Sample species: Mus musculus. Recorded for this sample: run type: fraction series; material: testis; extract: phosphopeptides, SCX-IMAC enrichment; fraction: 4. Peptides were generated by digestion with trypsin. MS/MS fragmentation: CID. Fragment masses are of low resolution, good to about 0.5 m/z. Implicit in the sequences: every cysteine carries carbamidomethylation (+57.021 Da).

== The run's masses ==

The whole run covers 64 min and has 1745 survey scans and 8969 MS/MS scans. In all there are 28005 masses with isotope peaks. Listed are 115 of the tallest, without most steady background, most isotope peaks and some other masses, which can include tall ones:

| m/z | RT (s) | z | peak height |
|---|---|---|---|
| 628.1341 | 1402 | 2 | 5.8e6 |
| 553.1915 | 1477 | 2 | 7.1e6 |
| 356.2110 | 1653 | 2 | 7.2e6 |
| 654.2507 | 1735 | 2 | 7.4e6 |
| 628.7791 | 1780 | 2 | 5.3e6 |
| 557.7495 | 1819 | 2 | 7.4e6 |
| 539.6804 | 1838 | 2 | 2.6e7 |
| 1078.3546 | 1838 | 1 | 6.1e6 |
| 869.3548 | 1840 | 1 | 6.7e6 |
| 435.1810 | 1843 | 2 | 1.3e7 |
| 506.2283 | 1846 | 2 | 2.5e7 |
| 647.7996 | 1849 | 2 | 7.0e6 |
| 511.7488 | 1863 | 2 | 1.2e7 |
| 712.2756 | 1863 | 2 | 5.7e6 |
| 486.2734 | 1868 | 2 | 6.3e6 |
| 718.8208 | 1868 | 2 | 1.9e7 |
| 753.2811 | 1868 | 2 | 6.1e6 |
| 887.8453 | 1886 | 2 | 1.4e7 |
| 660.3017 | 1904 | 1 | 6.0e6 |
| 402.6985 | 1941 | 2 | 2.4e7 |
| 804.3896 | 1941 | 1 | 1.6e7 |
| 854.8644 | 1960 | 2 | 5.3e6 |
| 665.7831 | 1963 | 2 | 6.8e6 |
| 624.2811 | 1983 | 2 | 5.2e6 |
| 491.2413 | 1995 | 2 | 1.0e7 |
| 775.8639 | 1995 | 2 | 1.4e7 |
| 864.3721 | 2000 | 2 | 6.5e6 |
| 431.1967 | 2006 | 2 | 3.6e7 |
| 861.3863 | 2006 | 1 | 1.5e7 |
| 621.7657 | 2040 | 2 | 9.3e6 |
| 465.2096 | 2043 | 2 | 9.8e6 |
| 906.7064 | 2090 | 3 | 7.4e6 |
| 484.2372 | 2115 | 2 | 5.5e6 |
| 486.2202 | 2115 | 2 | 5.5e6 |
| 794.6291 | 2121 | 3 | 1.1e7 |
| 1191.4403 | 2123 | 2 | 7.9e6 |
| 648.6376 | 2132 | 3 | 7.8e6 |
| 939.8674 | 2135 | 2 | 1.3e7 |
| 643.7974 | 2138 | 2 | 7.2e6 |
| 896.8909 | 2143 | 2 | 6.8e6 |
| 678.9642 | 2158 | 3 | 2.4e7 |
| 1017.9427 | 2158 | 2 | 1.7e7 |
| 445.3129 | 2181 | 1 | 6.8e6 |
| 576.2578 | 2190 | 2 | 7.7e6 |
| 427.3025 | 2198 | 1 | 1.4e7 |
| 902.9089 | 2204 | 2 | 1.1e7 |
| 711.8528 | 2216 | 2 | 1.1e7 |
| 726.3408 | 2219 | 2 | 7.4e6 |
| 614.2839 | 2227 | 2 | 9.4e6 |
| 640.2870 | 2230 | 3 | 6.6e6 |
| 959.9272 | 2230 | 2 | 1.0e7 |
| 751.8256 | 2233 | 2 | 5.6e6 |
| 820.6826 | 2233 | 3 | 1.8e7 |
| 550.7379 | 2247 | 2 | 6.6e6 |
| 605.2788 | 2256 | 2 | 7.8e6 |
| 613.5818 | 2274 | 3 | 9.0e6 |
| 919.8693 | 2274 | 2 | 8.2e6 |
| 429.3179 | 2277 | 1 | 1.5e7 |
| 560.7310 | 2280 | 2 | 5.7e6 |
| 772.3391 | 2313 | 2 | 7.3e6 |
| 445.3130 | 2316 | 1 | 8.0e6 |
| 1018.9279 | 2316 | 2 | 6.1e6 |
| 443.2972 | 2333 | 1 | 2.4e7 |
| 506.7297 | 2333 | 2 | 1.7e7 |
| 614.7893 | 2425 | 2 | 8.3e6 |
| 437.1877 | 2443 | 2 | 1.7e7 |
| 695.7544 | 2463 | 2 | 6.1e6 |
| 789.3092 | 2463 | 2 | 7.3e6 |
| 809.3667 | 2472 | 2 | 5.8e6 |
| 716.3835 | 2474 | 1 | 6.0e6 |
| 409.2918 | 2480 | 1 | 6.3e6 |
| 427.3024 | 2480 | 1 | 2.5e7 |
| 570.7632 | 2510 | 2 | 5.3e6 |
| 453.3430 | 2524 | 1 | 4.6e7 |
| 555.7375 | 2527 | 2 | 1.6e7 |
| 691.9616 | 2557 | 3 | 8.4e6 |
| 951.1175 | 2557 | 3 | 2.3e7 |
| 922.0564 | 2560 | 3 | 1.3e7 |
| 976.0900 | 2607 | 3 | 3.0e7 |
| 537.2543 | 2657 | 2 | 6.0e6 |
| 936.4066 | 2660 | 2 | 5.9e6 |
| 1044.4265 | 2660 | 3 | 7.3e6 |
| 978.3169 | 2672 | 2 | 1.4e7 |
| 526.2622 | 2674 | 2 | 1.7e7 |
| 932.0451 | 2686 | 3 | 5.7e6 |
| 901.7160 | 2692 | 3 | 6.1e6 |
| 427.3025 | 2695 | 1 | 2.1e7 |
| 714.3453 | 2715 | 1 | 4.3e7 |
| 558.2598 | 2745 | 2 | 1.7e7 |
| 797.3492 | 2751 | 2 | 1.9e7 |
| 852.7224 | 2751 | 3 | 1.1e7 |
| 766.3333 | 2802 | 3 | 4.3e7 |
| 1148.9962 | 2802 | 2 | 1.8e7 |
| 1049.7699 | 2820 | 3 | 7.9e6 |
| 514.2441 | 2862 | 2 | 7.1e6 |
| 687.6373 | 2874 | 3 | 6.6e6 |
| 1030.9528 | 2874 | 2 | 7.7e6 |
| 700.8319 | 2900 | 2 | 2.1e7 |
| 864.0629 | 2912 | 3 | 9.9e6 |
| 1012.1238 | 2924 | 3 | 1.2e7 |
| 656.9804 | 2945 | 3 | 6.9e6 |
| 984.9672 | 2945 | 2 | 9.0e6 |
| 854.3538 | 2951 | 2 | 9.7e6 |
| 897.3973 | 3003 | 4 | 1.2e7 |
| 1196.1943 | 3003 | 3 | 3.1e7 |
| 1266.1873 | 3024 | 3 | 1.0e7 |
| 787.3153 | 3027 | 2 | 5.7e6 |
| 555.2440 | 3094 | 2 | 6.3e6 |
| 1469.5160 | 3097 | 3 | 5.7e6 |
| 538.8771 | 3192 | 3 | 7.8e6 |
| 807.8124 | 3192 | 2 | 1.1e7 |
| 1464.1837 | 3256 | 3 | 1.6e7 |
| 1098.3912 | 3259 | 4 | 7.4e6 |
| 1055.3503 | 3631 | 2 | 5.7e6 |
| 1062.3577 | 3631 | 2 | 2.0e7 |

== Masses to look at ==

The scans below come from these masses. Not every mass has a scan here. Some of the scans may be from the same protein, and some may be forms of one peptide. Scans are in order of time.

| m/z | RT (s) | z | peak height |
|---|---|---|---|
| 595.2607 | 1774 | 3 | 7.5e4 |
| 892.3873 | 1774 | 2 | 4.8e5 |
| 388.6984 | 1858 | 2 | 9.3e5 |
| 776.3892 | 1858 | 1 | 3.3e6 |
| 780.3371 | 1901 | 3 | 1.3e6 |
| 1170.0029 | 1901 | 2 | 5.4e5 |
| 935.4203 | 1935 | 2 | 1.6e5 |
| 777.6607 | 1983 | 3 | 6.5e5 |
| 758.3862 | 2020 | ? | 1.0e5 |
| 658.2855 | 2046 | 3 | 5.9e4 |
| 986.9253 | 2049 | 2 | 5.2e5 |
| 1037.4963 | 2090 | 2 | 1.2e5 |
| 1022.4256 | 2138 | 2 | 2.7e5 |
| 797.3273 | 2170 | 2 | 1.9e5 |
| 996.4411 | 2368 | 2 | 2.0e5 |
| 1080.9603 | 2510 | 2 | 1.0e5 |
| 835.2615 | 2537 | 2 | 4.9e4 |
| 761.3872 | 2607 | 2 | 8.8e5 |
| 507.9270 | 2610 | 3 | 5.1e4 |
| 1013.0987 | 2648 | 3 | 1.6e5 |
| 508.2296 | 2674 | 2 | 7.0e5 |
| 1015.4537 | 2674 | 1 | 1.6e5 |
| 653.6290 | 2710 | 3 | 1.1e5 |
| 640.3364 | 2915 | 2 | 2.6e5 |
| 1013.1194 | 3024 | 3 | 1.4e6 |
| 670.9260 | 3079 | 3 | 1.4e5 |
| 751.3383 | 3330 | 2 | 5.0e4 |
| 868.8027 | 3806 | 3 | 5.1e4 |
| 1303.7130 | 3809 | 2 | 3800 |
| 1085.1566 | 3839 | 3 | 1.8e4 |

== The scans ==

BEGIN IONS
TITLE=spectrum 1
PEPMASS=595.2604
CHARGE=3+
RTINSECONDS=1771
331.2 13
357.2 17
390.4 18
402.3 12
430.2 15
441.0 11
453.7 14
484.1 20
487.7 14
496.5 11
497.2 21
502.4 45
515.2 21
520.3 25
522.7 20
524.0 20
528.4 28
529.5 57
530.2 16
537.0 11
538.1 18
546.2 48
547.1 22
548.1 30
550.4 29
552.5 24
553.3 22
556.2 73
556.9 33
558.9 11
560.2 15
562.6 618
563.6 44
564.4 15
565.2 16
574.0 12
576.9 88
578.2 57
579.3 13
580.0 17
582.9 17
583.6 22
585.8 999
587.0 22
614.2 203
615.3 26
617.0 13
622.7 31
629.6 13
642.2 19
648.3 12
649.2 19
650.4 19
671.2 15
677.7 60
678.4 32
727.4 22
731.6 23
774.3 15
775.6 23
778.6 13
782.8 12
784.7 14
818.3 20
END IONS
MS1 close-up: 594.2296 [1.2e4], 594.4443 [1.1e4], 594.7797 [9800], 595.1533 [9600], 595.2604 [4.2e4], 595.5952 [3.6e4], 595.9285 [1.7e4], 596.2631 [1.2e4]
Annotated peaks: 502.4 y8++, 585.8 y9++ +S(ph), 614.2 b6, 576.9 y9-H2O++, 562.6 p-H3PO4+++, 615.3 b6 13C
Likeliest peptide: SQDVAIS(ph)PQQQQCSK
Confidence in the match: confident
From: Enhancer of mRNA-decapping protein 3 (Edc3, Q8K2D3)

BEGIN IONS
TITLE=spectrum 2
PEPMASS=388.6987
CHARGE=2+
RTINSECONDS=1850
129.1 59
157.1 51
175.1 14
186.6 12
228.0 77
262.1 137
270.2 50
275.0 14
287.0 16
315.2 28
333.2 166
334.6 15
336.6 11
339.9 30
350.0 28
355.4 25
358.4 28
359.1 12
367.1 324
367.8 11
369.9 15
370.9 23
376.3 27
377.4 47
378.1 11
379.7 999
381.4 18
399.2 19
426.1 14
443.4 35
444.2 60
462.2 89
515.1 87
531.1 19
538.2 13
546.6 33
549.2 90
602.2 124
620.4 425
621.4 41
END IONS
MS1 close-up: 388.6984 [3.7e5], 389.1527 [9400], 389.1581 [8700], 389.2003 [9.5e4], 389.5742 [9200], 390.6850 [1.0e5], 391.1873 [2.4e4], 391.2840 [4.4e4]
Annotated peaks: 175.1 y1 +R, 262.1 y2 +S, 333.2 y3 +A, 462.2 y4 +E, 549.2 y5 +S, 228.0 b2 +IN, 515.1 b5 +SEA, 602.2 b6 +S, 157.1 y1-H2O, 379.7 p-H2O++
Likeliest peptide: INSEASR
Confidence in the match: probable
From: PIH1 domain-containing protein 1 (Pih1d1, Q9CQJ2)

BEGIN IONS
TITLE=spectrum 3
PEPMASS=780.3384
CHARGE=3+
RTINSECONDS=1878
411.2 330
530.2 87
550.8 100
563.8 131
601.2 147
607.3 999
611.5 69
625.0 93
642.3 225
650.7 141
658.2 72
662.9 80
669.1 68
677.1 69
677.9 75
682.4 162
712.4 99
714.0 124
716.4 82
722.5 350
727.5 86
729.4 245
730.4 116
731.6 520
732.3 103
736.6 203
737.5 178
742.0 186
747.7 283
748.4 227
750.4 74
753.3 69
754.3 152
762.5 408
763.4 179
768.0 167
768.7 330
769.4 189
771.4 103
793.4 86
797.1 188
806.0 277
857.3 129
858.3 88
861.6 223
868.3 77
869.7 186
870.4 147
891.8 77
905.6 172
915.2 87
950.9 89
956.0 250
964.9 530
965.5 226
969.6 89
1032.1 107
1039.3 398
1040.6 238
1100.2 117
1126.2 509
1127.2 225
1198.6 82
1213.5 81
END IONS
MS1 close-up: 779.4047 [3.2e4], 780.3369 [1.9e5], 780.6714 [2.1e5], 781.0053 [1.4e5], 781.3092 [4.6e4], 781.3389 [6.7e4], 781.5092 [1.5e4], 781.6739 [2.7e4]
Annotated peaks: 411.2 y3 +S(ph)PK, 754.3 y6 +DEV, 868.3 y7 +N, 1039.3 y9 +GN, 1126.2 y10 +S, 563.8 y10++, 677.1 y12++ +NL, 742.0 y13++ +E, 806.0 y14++ +Q, 869.7 y15++ +Q, 905.6 y16++ +A, 969.6 y17++ +Q, 530.2 b4, 601.2 b5 +A, 729.4 b6 +Q, 857.3 b7 +Q, 1213.5 b10 +ENL, 607.3 b10++, 650.7 b11++ +S, 736.6 b13++ +GN, 793.4 b14++ +N, 964.9 b17++ +DEV, 727.5 b13-H2O++, 956.0 b17-H2O++, 747.7 p-H3PO4+++, 730.4 b6 13C, 858.3 b7 13C, 1127.2 y10 13C
Likeliest peptide: IQCQAQQENLSGNNDEVS(ph)PK
Confidence in the match: confident
From: Serine/threonine-protein kinase ATR (Atr, Q9JKK8)

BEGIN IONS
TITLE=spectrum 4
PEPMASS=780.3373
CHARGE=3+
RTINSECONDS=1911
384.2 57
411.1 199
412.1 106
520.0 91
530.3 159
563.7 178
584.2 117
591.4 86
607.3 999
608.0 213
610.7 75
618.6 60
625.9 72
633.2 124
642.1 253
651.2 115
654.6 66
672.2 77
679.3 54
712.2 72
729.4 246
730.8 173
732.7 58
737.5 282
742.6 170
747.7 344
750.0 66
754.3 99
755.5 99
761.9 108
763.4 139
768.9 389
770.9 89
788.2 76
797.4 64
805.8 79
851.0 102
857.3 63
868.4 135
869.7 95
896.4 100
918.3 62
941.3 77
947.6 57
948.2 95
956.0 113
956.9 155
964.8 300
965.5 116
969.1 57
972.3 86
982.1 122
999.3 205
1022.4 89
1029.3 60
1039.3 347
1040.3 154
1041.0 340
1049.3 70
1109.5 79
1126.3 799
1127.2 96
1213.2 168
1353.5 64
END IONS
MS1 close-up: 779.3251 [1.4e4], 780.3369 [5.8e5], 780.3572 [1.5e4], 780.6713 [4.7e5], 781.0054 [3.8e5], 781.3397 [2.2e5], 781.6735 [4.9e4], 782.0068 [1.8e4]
The same precursor as scan 3. Recurring here: that scan's y3, y6, y7, y9, y10, y10++, y14++ and y15++.
Annotated peaks: 411.1 y3 +S(ph)PK, 754.3 y6 +DEV, 868.4 y7 +N, 982.1 y8 +N, 1039.3 y9 +G, 1126.3 y10 +S, 563.7 y10++, 1353.5 y12 +NL, 805.8 y14++ +QE, 869.7 y15++ +Q, 1049.3 y18++ +CQA, 530.3 b4, 729.4 b6 +AQ, 857.3 b7 +Q, 607.3 b10++ +ENL, 651.2 b11++ +S, 679.3 b12++ +G, 851.0 b15++ +NND, 964.8 b17++ +EV, 941.3 y9-H3PO4, 732.7 y13-H2O++, 896.4 y16-H2O++, 384.2 b3-H2O, 584.2 b5-NH3, 712.2 b6-NH3, 956.0 b17-H2O++, 999.3 b18-H3PO4++, 747.7 p-H3PO4+++, 1040.3 y9 13C, 1127.2 y10 13C
Likeliest peptide: IQCQAQQENLSGNNDEVS(ph)PK
Confidence in the match: confident
From: Serine/threonine-protein kinase ATR (Atr, Q9JKK8)

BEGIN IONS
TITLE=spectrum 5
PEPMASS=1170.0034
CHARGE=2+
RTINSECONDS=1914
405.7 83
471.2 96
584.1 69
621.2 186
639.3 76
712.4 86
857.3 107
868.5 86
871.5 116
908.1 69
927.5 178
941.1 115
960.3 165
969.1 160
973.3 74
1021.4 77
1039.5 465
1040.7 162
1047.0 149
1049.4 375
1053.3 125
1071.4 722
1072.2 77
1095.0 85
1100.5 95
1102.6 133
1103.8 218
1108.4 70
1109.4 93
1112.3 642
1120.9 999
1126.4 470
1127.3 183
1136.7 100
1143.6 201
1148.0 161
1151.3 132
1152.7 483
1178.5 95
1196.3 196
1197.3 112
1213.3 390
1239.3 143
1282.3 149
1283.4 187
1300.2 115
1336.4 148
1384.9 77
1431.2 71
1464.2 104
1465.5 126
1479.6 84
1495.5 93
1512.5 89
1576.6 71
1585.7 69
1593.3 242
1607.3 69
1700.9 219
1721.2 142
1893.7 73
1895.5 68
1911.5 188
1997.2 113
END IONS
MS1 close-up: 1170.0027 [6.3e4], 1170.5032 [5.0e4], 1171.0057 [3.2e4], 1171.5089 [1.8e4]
The same neutral mass as scan 3, in a different charge state. The peaks in common include scan 3's b7, b10, y7, y9 and y10.
Annotated peaks: 639.3 y5, 868.5 y7 +ND, 1039.5 y9 +GN, 1126.4 y10 +S, 1049.4 y18++, 857.3 b7, 1100.5 b9 +EN, 1213.3 b10 +L, 1585.7 b14, 1700.9 b15 +D, 621.2 y5-H2O, 1021.4 y9-H2O, 1108.4 y10-H2O, 1109.4 y10-NH3, 1384.9 y13-H3PO4, 584.1 b5-NH3, 712.4 b6-NH3, 1120.9 p-H3PO4++, 1040.7 y9 13C, 1127.3 y10 13C
Likeliest peptide: IQCQAQQENLSGNNDEVS(ph)PK
Confidence in the match: confident
From: Serine/threonine-protein kinase ATR (Atr, Q9JKK8)

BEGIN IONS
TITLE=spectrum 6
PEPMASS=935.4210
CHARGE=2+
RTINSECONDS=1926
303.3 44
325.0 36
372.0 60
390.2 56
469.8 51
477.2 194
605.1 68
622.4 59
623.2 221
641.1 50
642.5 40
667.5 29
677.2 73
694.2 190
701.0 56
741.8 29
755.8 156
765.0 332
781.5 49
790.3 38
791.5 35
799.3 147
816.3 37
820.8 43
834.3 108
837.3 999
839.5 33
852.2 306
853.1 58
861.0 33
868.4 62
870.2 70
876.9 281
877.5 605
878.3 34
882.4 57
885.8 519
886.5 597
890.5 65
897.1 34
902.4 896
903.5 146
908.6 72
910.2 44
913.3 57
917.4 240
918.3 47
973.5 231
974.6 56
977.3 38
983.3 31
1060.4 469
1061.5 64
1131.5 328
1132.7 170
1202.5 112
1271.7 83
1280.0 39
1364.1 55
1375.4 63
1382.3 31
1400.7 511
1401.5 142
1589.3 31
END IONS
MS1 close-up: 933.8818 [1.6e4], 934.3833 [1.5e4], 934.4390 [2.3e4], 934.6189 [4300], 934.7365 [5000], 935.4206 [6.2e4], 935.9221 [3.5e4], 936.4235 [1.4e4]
Annotated peaks: 390.2 y3 +SQR, 477.2 y4 +S, 677.2 y6 +SL, 902.4 y8 +PQ, 973.5 y9 +A, 1060.4 y10 +S, 1131.5 y11 +A, 1202.5 y12 +A, 1400.7 y14 +PT, 701.0 y14++, 765.0 y15++ +Q, 852.2 y17++ +SS, 755.8 y15-H2O++, 325.0 b3-NH3, 372.0 b4-H3PO4, 641.1 b7-H3PO4, 799.3 b9-H3PO4, 870.2 b10-H3PO4, 886.5 p-H3PO4++, 903.5 y8 13C, 974.6 y9 13C, 1061.5 y10 13C, 1132.7 y11 13C, 1401.5 y14 13C
Likeliest peptide: S(ph)SSQPTAASAPQSLSSQR
Confidence in the match: likely
Alternatives: SS(ph)SQPTAASAPQSLSSQR, unlikely; SSS(ph)QPTAASAPQSLSSQR, unlikely
The doubt is over which residue is modified.
From: DNA-dependent metalloprotease SPRTN (Sprtn, G3X912)

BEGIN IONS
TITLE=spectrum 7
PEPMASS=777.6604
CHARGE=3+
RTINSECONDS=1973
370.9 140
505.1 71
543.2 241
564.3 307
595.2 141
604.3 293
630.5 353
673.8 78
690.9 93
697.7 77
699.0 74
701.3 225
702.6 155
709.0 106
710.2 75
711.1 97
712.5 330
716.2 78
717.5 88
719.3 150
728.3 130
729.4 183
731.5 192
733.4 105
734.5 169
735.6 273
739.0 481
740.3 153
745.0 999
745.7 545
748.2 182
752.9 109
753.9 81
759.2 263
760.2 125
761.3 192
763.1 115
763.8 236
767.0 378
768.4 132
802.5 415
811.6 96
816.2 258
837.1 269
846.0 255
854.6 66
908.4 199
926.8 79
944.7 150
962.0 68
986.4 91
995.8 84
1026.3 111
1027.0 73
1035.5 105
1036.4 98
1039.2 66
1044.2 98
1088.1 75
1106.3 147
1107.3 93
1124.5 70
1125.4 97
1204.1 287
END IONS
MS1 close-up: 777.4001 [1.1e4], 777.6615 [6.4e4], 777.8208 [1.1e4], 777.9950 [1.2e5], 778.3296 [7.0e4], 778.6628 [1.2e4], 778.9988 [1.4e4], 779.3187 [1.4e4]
Annotated peaks: 543.2 y5, 604.3 y11++, 712.5 y13++ +SE, 926.8 y17++, 1039.2 y19++ +PK, 837.1 b7, 908.4 b8 +A, 1124.5 b10 +SE, 811.6 b15++, 699.0 y14-H3PO4++, 716.2 y20-H3PO4+++, 767.0 b14-H2O++, 802.5 b15-H2O++, 846.0 b16-H3PO4++, 1035.5 b19-H2O++, 748.2 y14++ or y15-H3PO4++, 1044.2 b19++ or b20-H3PO4++, 745.0 p-H3PO4+++
Likeliest peptide: SS(ph)PKEEVASEPEEAAS(ph)PTTPK
Confidence in the match: possible
Alternatives: SS(ph)PKEEVAS(ph)EPEEAASPTTPK, unlikely; S(ph)SPKEEVASEPEEAAS(ph)PTTPK, unlikely; S(ph)SPKEEVAS(ph)EPEEAASPTTPK, unlikely
The doubt is over which residue is modified.
From: Nucleolar protein 56 (Nop56, Q9D6Z1)

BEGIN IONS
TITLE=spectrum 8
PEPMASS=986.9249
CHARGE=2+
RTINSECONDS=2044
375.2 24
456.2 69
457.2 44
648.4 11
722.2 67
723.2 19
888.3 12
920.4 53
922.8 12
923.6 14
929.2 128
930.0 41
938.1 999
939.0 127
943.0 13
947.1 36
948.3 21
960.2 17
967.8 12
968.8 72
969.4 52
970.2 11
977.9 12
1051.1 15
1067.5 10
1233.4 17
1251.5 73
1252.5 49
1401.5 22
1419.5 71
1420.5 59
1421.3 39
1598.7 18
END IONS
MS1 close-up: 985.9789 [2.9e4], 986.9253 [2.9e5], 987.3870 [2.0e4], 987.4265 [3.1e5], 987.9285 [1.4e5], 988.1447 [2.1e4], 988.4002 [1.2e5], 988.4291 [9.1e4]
Annotated peaks: 375.2 y3 +LSR, 1251.5 y13, 1419.5 y15 +PA, 722.2 b6, 1598.7 b16, 1401.5 y15-H2O, 456.2 b4-H3PO4, 888.3 b8-H2O, 938.1 p-H3PO4++, 723.2 b6 13C, 1252.5 y13 13C, 1420.5 y15 13C
Likeliest peptide: (ac)-MRGS(ph)PAPSSASSSASDLSR
Confidence in the match: probable
From: COP9 signalosome complex subunit 1 (Gps1, G3UXW9)

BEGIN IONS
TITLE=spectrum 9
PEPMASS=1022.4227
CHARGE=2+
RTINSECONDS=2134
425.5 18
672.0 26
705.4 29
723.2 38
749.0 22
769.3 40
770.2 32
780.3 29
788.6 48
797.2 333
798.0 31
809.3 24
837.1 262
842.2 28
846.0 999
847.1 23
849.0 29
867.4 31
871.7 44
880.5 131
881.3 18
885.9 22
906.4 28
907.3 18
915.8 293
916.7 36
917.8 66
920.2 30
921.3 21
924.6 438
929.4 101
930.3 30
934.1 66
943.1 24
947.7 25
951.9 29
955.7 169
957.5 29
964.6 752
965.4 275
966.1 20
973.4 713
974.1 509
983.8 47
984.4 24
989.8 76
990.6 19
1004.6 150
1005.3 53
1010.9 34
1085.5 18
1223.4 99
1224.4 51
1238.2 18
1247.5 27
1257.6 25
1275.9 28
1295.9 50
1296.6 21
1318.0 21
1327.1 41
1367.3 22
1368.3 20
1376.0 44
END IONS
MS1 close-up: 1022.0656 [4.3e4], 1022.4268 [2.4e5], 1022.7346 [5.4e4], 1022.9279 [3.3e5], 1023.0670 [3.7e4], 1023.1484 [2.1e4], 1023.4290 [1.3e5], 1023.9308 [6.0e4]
Annotated peaks: 769.3 y6, 1223.4 y10, 846.0 y15++, 929.4 y16++ +S(ph), 964.6 y17++ +A, 867.4 y7-NH3, 837.1 y15-H2O++, 880.5 y16-H3PO4++, 915.8 y17-H3PO4++, 723.2 b8-H3PO4, 1257.6 b12-H2O, 1247.5 a12, 797.2 y15-H3PO4++ or y14++, 973.4 p-H3PO4++, 1224.4 y10 13C
Likeliest peptide: DAS(ph)PPGSEPEIDRS(ph)SAIR
Confidence in the match: possible
Alternatives: DAS(ph)PPGSEPEIDRSS(ph)AIR, possible
The doubt is over which residue is modified.
From: Ott protein (Ott, Q62012)

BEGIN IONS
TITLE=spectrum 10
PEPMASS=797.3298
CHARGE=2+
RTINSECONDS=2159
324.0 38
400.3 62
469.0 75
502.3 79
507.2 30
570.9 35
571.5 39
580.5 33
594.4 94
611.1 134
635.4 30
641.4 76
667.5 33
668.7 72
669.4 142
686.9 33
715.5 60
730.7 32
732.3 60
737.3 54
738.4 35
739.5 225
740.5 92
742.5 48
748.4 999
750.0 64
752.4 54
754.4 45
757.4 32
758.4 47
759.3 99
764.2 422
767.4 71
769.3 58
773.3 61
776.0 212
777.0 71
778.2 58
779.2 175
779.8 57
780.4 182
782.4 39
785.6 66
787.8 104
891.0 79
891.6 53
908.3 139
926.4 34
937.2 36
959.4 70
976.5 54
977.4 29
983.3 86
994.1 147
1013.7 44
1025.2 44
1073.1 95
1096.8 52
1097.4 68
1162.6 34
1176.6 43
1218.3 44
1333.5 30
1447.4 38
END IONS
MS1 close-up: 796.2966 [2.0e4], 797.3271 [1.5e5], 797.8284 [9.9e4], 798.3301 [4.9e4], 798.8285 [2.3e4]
Annotated peaks: 502.3 y4, 669.4 y5 +S(ph), 782.4 y6 +I, 983.3 y8 +SN, 1097.4 y9 +N, 611.1 b5, 1447.4 b12, 764.2 y6-H2O, 1162.6 y10-H3PO4, 594.4 b5-NH3, 908.3 b8-NH3, 748.4 p-H3PO4++
Likeliest peptide: FGEYNSNIS(ph)PEEK
Confidence in the match: likely
From: Nucleolar protein 14 (Nop14, Q8R3N1), if the peptide is right

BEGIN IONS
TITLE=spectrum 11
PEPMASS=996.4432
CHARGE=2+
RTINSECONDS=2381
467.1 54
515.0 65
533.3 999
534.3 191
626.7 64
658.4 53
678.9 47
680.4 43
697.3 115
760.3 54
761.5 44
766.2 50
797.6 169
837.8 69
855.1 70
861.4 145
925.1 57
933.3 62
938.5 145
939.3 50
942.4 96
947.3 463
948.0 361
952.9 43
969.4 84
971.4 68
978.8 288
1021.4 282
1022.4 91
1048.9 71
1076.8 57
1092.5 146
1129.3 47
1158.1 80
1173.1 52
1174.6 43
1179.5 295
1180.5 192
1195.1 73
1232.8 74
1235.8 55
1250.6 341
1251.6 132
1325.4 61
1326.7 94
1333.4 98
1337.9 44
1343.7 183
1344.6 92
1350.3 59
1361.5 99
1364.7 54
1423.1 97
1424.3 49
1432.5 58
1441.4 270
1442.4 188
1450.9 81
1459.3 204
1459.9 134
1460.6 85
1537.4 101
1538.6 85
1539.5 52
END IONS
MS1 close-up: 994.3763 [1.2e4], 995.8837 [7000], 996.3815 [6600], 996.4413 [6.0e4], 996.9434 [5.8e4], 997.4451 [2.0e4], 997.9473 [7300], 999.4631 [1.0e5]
Annotated peaks: 533.3 y5, 760.3 y8 +GGI, 861.4 y9 +T, 1021.4 y10 +C, 1092.5 y11 +A, 1179.5 y12 +S, 1250.6 y13 +A, 1450.9 y15 +SL, 971.4 b10, 1432.5 y15-H2O, 1361.5 b15-H3PO4, 947.3 p-H3PO4++, 534.3 y5 13C, 1022.4 y10 13C, 1180.5 y12 13C, 1251.6 y13 13C
Likeliest peptide: T(ph)SSVSSLASACTGGIPSSSR
Confidence in the match: unlikely
Alternatives: TS(ph)SVSSLASACTGGIPSSSR, unlikely; TSS(ph)VSSLASACTGGIPSSSR, unlikely; TSSVS(ph)SLASACTGGIPSSSR, unlikely
The doubt is over which residue is modified.
From: Nuclear envelope pore membrane protein POM 121 (Pom121, Q8K3Z9)

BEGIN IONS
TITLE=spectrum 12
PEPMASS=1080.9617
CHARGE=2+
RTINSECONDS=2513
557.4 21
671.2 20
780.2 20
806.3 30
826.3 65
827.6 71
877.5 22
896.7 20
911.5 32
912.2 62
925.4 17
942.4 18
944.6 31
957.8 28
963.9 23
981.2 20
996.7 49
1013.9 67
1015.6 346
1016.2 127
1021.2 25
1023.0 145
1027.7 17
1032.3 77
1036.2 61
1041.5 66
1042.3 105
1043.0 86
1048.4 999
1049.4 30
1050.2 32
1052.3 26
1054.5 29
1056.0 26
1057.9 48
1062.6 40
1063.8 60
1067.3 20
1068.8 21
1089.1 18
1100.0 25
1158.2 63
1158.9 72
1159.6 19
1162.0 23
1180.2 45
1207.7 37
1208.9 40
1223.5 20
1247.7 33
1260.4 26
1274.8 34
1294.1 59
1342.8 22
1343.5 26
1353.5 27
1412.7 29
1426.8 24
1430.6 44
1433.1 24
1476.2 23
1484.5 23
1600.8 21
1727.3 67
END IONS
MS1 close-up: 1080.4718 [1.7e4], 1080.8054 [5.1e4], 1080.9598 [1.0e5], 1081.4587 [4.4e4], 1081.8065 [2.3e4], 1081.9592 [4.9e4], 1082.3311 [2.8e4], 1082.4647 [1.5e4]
Annotated peaks: 671.2 y6, 1343.5 y12, 1430.6 y13 +S, 981.2 b8, 1050.2 b9-H2O
Likeliest peptide: CICPSLSYSPASS(ph)PQSSPR
Confidence in the match: possible
Alternatives: CICPSLSYSPAS(ph)SPQSSPR, unlikely; CICPSLSYSPASSPQSS(ph)PR, unlikely; CICPSLSYS(ph)PASSPQSSPR, unlikely
The doubt is over which residue is modified.
From: Isoform 2 of Calcium/calmodulin-dependent protein kinase kinase 2 (Camkk2, Q8C078-2) (or a close relative)

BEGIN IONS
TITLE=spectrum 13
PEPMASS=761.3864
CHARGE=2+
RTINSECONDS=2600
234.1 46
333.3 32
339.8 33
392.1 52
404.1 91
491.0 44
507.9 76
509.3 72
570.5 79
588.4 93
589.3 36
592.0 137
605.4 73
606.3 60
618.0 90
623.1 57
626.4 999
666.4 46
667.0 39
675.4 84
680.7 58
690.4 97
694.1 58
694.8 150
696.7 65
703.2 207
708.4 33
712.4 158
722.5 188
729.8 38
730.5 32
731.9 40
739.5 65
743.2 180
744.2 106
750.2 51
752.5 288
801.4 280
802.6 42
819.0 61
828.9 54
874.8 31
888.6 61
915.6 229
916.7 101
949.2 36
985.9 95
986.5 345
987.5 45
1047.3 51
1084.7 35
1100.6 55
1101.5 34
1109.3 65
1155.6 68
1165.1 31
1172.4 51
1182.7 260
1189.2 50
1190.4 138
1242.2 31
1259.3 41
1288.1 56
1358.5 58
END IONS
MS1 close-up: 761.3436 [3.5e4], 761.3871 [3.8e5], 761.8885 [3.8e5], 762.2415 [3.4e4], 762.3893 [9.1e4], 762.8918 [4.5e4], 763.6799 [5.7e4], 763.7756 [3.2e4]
Annotated peaks: 234.1 y2 +SK, 333.3 y3 +V, 404.1 y4 +A, 588.4 y6 +LA, 801.4 y9 +GGV, 915.6 y10 +N, 986.5 y11 +A, 1182.7 y13 +PV, 592.0 y13++, 675.4 y14++ +S(ph), 1047.3 b11, 626.4 y14-H3PO4++, 509.3 b6-H3PO4, 623.1 b7-H3PO4, 703.2 b7-H2O, 1100.6 b12-H2O, 1172.4 b13-NH3, 1358.5 b15-NH3, 712.4 p-H3PO4++, 752.5 p-H2O++, 916.7 y10 13C, 987.5 y11 13C
Likeliest peptide: ATS(ph)PVANGGVLAAVSK
Confidence in the match: confident
From: Protein KTI12 homolog (Kti12, Q9D1R2)

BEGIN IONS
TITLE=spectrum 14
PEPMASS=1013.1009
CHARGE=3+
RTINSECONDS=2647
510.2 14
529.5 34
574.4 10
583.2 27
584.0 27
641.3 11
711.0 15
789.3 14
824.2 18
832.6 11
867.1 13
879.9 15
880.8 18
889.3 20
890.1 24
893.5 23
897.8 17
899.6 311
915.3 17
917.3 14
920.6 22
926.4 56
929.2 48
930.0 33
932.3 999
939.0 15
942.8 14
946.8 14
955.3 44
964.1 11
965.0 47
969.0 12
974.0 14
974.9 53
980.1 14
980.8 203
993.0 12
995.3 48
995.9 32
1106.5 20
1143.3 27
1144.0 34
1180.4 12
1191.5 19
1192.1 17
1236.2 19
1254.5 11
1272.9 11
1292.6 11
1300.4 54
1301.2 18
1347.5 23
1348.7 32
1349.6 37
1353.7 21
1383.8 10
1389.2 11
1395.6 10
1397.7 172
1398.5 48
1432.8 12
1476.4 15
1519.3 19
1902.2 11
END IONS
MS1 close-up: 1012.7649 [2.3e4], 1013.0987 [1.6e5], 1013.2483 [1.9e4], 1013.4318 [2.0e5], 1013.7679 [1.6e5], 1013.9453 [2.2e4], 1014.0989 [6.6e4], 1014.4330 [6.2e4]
Annotated peaks: 529.5 y5, 583.2 y10++, 1143.3 y20++, 1397.7 y25++, 932.3 y25+++, 974.9 y26+++ +Q, 1349.6 y12-H3PO4, 1348.7 y25-H3PO4++, 899.6 y25-H3PO4+++ or y24+++, 980.8 p-H3PO4+++
Likeliest peptide: DQPPEADGQELPLEAS(ph)DPESRS(ph)PLSGR
Confidence in the match: possible
Alternatives: DQPPEADGQELPLEAS(ph)DPES(ph)RSPLSGR, unlikely; DQPPEADGQELPLEASDPES(ph)RS(ph)PLSGR, unlikely; DQPPEADGQELPLEAS(ph)DPESRSPLS(ph)GR, unlikely
The doubt is over which residue is modified.
From: Isoform 2 of Calcium/calmodulin-dependent protein kinase kinase 2 (Camkk2, Q8C078-2) (or a close relative)

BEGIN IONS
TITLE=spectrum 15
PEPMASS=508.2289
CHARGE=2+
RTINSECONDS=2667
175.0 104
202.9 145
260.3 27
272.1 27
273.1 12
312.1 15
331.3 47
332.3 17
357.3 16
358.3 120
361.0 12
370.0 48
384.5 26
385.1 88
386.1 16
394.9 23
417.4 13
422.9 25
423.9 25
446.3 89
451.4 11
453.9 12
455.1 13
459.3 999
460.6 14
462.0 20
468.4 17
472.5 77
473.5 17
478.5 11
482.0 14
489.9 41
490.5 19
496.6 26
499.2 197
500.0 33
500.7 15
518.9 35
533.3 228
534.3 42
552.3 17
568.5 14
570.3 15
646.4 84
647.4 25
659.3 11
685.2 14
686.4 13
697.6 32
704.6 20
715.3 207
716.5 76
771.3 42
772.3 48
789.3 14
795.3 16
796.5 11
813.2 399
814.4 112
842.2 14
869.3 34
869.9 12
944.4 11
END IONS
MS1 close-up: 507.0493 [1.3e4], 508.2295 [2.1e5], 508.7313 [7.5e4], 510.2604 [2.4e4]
Annotated peaks: 260.3 y2 +LK, 331.3 y3 +A, 446.3 y4 +D, 533.3 y5 +S, 646.4 y6 +L, 813.2 y7 +S(ph), 202.9 b2 +AM, 370.0 b3 +S(ph), 869.3 b8, 715.3 y7-H3PO4, 358.3 y7-H3PO4++, 272.1 b3-H3PO4, 385.1 b4-H3PO4, 771.3 b8-H3PO4, 175.0 a2, 459.3 p-H3PO4++, 499.2 p-H2O++, 386.1 b4-H3PO4 13C, 534.3 y5 13C, 647.4 y6 13C, 716.5 y7-H3PO4 13C, 814.4 y7 13C
Likeliest peptide: AMS(ph)LSDALK
Confidence in the match: confident
From: Perilipin-1 (Plin1, Q8CGN5)

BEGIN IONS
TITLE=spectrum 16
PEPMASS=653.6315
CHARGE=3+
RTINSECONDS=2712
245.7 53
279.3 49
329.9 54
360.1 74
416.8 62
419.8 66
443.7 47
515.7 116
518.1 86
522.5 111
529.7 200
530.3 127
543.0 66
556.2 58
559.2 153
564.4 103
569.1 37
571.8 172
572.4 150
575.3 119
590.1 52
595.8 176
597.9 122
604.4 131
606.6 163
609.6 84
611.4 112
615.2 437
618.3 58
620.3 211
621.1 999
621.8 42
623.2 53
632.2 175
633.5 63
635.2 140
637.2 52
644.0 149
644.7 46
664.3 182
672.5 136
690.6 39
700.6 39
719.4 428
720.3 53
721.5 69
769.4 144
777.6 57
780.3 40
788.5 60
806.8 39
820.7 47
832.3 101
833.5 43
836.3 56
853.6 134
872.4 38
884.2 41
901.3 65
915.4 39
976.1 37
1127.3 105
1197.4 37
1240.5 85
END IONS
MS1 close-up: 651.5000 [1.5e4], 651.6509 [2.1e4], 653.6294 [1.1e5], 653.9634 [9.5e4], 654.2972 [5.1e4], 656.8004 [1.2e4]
Annotated peaks: 518.1 y4, 575.3 y5 +G, 719.4 y7 +SG, 832.3 y8 +I, 416.8 y8++, 529.7 y10++ +PE, 769.4 y14++, 788.5 b6, 901.3 b7 +L, 1127.3 b9 +PE, 564.4 b9++, 1240.5 b10 +I, 515.7 b9-H3PO4++, 571.8 b10-H3PO4++, 644.0 b12-H3PO4++, 672.5 b13-H3PO4++, 615.2 b11-H3PO4++ or y6-NH3, 632.2 b5 or y6, 664.3 b11++ or y12++, 720.3 y7 13C, 833.5 y8 13C
Likeliest peptide: SS(ph)S(ph)PIRLPEISGGQTNR
Confidence in the match: possible
Alternatives: S(ph)SS(ph)PIRLPEISGGQTNR, possible; S(ph)S(ph)SPIRLPEISGGQTNR, unlikely
The doubt is over which residue is modified.
From: 1-phosphatidylinositol 3-phosphate 5-kinase (Pikfyve, Q9Z1T6)

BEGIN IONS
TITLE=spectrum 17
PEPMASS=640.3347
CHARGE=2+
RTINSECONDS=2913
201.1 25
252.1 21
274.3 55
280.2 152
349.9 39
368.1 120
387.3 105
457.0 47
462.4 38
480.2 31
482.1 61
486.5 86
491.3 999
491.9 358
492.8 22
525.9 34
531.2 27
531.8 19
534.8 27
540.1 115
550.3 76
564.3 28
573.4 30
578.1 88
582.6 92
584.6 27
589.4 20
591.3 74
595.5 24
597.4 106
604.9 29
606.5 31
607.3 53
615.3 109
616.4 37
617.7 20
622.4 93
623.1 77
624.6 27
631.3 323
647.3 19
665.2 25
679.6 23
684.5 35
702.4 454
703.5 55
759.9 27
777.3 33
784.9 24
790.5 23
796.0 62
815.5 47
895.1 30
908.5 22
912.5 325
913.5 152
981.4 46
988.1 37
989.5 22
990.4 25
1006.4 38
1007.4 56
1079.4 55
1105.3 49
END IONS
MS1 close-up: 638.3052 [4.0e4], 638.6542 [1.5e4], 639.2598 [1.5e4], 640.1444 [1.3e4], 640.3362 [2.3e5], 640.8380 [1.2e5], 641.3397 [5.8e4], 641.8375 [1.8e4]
Annotated peaks: 274.3 y2 +VR, 387.3 y3 +I, 486.5 y4 +V, 615.3 y5 +E, 702.4 y6 +S, 815.5 y7 +L, 912.5 y8 +P, 540.1 y9++ +S(ph), 201.1 b2 +LS, 368.1 b3 +S(ph), 578.1 b5 +PL, 665.2 b6 +S, 1006.4 b9 +EVI, 597.4 y5-H2O, 684.5 y6-H2O, 491.3 y9-H3PO4++, 534.8 y10-H3PO4++, 480.2 b5-H3PO4, 647.3 b6-H2O, 908.5 b9-H3PO4, 550.3 a5, 631.3 p-H2O++, 616.4 y5 13C, 703.5 y6 13C, 913.5 y8 13C
Likeliest peptide: LSS(ph)PLSEVIVR
Confidence in the match: confident
From: DNA topoisomerase 2-binding protein 1 (Topbp1, Q6ZQF0)

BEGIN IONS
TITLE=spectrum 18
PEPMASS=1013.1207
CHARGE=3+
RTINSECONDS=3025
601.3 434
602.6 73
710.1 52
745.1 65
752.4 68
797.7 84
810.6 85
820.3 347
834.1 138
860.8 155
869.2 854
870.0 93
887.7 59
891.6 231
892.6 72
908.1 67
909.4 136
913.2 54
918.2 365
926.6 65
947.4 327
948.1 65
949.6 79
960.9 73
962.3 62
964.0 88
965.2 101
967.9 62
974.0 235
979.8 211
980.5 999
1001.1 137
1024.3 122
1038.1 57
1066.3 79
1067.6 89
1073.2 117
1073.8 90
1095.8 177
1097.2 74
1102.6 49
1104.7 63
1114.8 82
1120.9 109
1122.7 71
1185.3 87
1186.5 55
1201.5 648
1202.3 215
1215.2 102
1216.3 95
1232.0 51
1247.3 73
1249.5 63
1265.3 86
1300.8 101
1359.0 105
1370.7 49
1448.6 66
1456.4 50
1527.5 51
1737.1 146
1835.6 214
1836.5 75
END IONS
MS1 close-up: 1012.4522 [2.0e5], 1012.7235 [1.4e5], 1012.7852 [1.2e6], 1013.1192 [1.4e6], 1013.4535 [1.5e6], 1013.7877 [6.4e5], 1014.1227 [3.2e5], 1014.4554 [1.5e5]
Annotated peaks: 891.6 y8, 962.3 y9 +A, 1104.7 y11 +AA, 1201.5 y12 +P, 601.3 y12++, 1300.8 y13 +V, 964.0 y18++, 1835.6 b15, 1038.1 b18++ +PAA, 1073.8 b19++ +A, 1232.0 b22++ +GPY, 1249.5 b10-NH3, 820.3 b14-H3PO4++, 909.4 b15-H2O++, 1024.3 b19-H3PO4++, 869.2 b14++ or b15-H3PO4++, 918.2 b15++ or b16-H3PO4++, 1359.0 b25-H2O++ or b25-NH3++, 980.5 p-H3PO4+++, 892.6 y8 13C, 1202.3 y12 13C, 1836.5 b15 13C
Likeliest peptide: YAAS(ph)DS(ph)EPERDELLVPAAAGPYATVQR picked at isotope +1
Confidence in the match: likely
Alternatives: Y(ph)AAS(ph)DSEPERDELLVPAAAGPYATVQR picked at isotope +1, unlikely
The doubt is over which residue is modified.
From: Caskin-1 (Caskin1, Q6P9K8)

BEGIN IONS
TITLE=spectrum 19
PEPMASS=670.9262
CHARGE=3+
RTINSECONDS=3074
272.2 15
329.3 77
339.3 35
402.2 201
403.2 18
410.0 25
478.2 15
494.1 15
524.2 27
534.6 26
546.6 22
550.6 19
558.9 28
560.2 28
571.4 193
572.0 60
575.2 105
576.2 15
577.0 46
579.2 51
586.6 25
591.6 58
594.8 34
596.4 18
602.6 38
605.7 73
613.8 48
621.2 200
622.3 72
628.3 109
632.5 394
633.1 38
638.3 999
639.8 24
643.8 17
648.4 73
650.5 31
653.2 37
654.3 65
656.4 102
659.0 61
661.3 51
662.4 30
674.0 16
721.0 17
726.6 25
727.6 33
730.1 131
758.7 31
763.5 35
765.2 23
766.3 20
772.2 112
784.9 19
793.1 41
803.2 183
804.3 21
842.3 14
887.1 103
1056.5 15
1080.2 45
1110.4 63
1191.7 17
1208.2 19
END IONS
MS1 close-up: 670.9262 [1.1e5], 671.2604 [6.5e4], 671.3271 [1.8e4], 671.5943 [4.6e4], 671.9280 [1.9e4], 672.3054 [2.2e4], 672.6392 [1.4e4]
Annotated peaks: 329.3 y3 +PGR, 575.2 y5 +DM, 803.2 y7 +PM, 402.2 y7++, 571.4 y10++ +HSN, 621.2 y11++ +V, 656.4 y12++ +A, 730.1 y13++ +F, 887.1 y15++ +S(ph)F, 653.2 b11++, 772.2 b7-H3PO4, 1110.4 b10-H3PO4, 638.3 p-H3PO4+++, 576.2 y5 13C, 804.3 y7 13C
Likeliest peptide: S(ph)AS(ph)FFAVHSNPMDMPGR
Confidence in the match: confident
From: Folliculin-interacting protein 1 (Fnip1, Q68FD7)

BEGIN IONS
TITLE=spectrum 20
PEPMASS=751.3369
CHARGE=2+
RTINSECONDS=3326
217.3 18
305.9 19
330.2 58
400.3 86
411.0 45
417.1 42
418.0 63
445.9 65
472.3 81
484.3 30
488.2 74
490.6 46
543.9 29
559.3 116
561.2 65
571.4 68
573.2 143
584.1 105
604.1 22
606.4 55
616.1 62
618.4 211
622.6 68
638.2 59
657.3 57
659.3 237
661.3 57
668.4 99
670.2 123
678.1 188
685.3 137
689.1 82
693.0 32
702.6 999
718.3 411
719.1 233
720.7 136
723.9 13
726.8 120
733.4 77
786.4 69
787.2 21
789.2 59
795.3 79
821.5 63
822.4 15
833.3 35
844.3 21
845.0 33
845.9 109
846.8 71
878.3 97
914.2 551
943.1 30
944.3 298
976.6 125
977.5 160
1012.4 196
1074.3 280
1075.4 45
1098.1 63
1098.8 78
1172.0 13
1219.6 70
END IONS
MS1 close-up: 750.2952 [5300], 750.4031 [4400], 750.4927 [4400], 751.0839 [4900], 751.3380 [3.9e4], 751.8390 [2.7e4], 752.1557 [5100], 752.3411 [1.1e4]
Annotated peaks: 561.2 y5, 618.4 y6 +G, 1074.3 y10, 659.3 y12++ +GW, 559.3 b5, 616.1 b6 +G, 1012.4 b10, 976.6 y10-H3PO4, 1219.6 y12-H3PO4, 685.3 b7-H3PO4, 786.4 b8-H3PO4, 914.2 b10-H3PO4, 400.3 a4, 472.3 y4-H2O or y9++, 702.6 p-H3PO4++, 787.2 b8-H3PO4 13C, 1075.4 y10 13C
Likeliest peptide: ALGWMGS(ph)TGAALMR
Confidence in the match: probable
Alternatives: ALGWMGST(ph)GAALMR, unlikely
The doubt is over which residue is modified.
From: Cytoplasmic 60S subunit biogenesis factor ZNF622 (Znf622, Q91VY9)

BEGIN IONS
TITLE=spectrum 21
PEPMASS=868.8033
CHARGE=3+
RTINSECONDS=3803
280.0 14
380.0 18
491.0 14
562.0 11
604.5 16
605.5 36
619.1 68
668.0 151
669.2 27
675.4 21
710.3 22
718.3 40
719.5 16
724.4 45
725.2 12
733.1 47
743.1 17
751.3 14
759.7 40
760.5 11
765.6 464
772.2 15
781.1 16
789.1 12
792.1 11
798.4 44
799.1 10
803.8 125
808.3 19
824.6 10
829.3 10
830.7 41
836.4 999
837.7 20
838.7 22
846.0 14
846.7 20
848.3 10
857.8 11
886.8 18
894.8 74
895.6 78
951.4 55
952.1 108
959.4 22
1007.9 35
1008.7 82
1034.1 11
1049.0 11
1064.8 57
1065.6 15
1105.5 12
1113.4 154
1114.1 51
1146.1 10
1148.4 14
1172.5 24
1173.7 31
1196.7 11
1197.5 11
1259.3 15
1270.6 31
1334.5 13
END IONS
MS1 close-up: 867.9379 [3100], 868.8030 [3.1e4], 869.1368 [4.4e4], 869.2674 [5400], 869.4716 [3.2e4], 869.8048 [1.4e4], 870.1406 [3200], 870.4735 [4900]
Annotated peaks: 669.2 y6, 668.0 y12++, 724.4 y13++ +L, 894.8 y16++ +NNI, 951.4 y17++ +L, 1113.4 y20++ +PIL, 1270.6 b11, 765.6 y21-H3PO4+++, 605.5 b6-H3PO4, 718.3 b7-H3PO4, 1172.5 b11-H3PO4
Likeliest peptide: VLS(ph)PILLNNILPTTAKS(ph)PLGNIR
Confidence in the match: probable
Alternatives: VLS(ph)PILLNNILPTT(ph)AKSPLGNIR, unlikely; VLS(ph)PILLNNILPT(ph)TAKSPLGNIR, unlikely
The doubt is over which residue is modified.
From: Inner centromere protein (Incenp, Q9WU62)

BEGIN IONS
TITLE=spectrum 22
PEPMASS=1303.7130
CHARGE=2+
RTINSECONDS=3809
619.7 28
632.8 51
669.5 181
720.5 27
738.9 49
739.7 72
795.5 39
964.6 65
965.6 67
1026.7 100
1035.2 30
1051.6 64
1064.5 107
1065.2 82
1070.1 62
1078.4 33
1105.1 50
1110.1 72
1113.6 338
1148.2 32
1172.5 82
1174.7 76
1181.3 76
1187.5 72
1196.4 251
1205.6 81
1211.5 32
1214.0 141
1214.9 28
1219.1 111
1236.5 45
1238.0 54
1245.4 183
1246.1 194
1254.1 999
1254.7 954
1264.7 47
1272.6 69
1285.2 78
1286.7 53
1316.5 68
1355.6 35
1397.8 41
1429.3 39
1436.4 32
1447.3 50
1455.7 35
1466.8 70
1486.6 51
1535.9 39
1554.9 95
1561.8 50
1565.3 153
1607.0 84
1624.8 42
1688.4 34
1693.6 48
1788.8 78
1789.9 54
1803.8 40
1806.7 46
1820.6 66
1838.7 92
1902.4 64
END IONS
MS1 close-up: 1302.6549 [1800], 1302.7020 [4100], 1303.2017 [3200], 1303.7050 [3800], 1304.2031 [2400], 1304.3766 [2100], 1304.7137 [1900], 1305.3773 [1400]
Annotated peaks: 669.5 y6, 964.6 y8 +KS(ph), 1788.8 y16, 1113.6 y20++, 1196.4 y21++ +S(ph), 1236.5 y12-H3PO4, 1026.7 b9-H2O, 1172.5 b11-H3PO4, 1110.1 b21-H3PO4++, 1254.1 p-H3PO4++, 1789.9 y16 13C
Likeliest peptide: VLS(ph)PILLNNILPTTAKS(ph)PLGNIR picked at isotope +2
Confidence in the match: probable
From: Inner centromere protein (Incenp, Q9WU62)

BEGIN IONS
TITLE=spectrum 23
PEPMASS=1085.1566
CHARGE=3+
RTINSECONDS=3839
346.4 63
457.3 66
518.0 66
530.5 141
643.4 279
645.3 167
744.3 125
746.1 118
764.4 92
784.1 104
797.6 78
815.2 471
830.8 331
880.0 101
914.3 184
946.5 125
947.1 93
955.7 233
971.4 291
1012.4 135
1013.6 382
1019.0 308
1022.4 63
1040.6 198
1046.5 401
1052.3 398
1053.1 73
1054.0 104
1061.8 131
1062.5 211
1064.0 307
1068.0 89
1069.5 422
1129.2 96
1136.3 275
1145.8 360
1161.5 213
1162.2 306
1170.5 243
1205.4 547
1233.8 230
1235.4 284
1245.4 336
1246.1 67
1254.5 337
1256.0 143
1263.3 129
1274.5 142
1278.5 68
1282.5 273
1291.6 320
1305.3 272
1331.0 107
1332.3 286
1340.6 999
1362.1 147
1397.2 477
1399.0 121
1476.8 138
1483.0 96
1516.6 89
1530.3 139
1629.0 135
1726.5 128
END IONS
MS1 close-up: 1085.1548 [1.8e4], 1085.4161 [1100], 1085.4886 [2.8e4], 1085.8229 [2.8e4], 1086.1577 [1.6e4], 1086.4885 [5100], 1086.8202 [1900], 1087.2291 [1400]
Annotated peaks: 530.5 y4, 645.3 y5 +D, 744.3 y6 +V, 914.3 y8 +AV, 1399.0 y12, 1629.0 y14 +TE, 815.2 y14++, 1013.6 y17++ +DS(ph)D, 1061.8 y18++ +P, 1145.8 y19++ +S(ph), 1254.5 y21++ +SM, 1340.6 y23++ +GD, 1397.2 y24++ +I, 1726.5 b15, 1170.5 b20++, 1305.3 b23++ +AVV, 1483.0 b26++ +DQI, 947.1 y16-H2O++, 1263.3 y22-H3PO4++, 1291.6 y23-H3PO4++, 946.5 b9-H2O, 1161.5 b20-H2O++, 643.4 y11++ or y17-H3PO4+++, 1245.4 b12-H3PO4 or y21-H2O++, 1256.0 b23-H3PO4++ or b22++
Likeliest peptide: VTFLIGDSMS(ph)PDS(ph)DTELRSQAVVDQINR
Confidence in the match: probable
From: Folliculin-interacting protein 1 (Fnip1, Q68FD7)

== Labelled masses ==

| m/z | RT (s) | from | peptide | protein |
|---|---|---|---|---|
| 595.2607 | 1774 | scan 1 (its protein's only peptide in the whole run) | SQDVAIS(ph)PQQQQCSK | Edc3 (rests on one peptide) |
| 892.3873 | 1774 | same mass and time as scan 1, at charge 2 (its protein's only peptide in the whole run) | SQDVAIS(ph)PQQQQCSK | Edc3 (rests on one peptide) |
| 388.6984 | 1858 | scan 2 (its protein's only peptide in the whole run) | INSEASR | Pih1d1 (rests on one peptide) |
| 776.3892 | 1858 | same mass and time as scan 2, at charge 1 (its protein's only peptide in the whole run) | INSEASR | Pih1d1 (rests on one peptide) |
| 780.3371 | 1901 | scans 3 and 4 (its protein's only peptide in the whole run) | IQCQAQQENLSGNNDEVS(ph)PK | Atr (rests on one peptide) |
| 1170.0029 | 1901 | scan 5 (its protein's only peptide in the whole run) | IQCQAQQENLSGNNDEVS(ph)PK | Atr (rests on one peptide) |
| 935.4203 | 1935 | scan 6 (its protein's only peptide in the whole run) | S(ph)SSQPTAASAPQSLSSQR (site uncertain) | Sprtn (rests on one peptide) |
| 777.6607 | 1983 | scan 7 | SS(ph)PKEEVASEPEEAAS(ph)PTTPK (site uncertain) | Nop56 |
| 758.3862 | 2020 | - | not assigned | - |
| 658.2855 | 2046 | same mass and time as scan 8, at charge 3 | (ac)-MRGS(ph)PAPSSASSSASDLSR | Gps1 |
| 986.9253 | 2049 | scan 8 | (ac)-MRGS(ph)PAPSSASSSASDLSR | Gps1 |
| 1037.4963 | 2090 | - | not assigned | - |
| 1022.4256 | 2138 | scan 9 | DAS(ph)PPGSEPEIDRS(ph)SAIR (site uncertain) | Ott |
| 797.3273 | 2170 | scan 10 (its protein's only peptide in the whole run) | FGEYNSNIS(ph)PEEK (uncertain) | Nop14, if the peptide is right (rests on one peptide) |
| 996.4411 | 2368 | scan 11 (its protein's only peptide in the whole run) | T(ph)SSVSSLASACTGGIPSSSR (site uncertain) | Pom121 (rests on one peptide) |
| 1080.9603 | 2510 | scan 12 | CICPSLSYSPASS(ph)PQSSPR (site uncertain) | Camkk2 (or a close relative) |
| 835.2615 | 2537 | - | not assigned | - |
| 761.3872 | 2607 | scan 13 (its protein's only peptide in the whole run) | ATS(ph)PVANGGVLAAVSK | Kti12 (rests on one peptide) |
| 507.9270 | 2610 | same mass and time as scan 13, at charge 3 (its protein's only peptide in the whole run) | ATS(ph)PVANGGVLAAVSK | Kti12 (rests on one peptide) |
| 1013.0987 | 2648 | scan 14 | DQPPEADGQELPLEAS(ph)DPESRS(ph)PLSGR (site uncertain) | Camkk2 (or a close relative) |
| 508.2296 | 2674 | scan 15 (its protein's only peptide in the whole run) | AMS(ph)LSDALK | Plin1 (rests on one peptide) |
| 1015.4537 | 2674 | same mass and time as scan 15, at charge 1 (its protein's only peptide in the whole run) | AMS(ph)LSDALK | Plin1 (rests on one peptide) |
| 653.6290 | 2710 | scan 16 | SS(ph)S(ph)PIRLPEISGGQTNR (site uncertain) | Pikfyve |
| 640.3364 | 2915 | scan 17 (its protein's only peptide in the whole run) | LSS(ph)PLSEVIVR | Topbp1 (rests on one peptide) |
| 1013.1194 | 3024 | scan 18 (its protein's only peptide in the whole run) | YAAS(ph)DS(ph)EPERDELLVPAAAGPYATVQR picked at isotope +1 (site uncertain) | Caskin1 (rests on one peptide) |
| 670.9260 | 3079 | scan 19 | S(ph)AS(ph)FFAVHSNPMDMPGR | Fnip1 |
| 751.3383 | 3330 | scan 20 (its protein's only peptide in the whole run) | ALGWMGS(ph)TGAALMR (site uncertain) | Znf622 (rests on one peptide) |
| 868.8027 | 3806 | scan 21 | VLS(ph)PILLNNILPTTAKS(ph)PLGNIR (site uncertain) | Incenp |
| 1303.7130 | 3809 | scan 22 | VLS(ph)PILLNNILPTTAKS(ph)PLGNIR picked at isotope +2 | Incenp |
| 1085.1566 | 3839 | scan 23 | VTFLIGDSMS(ph)PDS(ph)DTELRSQAVVDQINR | Fnip1 |

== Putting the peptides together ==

- Scans 12 and 14: 2 peptides of Isoform 2 of Calcium/calmodulin-dependent protein kinase kinase 2 (Camkk2, Q8C078-2). These scans cover residues 70-96 and 121-139 of its 541 residues. Each could also come from a close relative.
- Scans 19 and 23: 2 peptides of Folliculin-interacting protein 1 (Fnip1, Q68FD7). These scans cover residues 230-246 and 751-778 of its 1165 residues.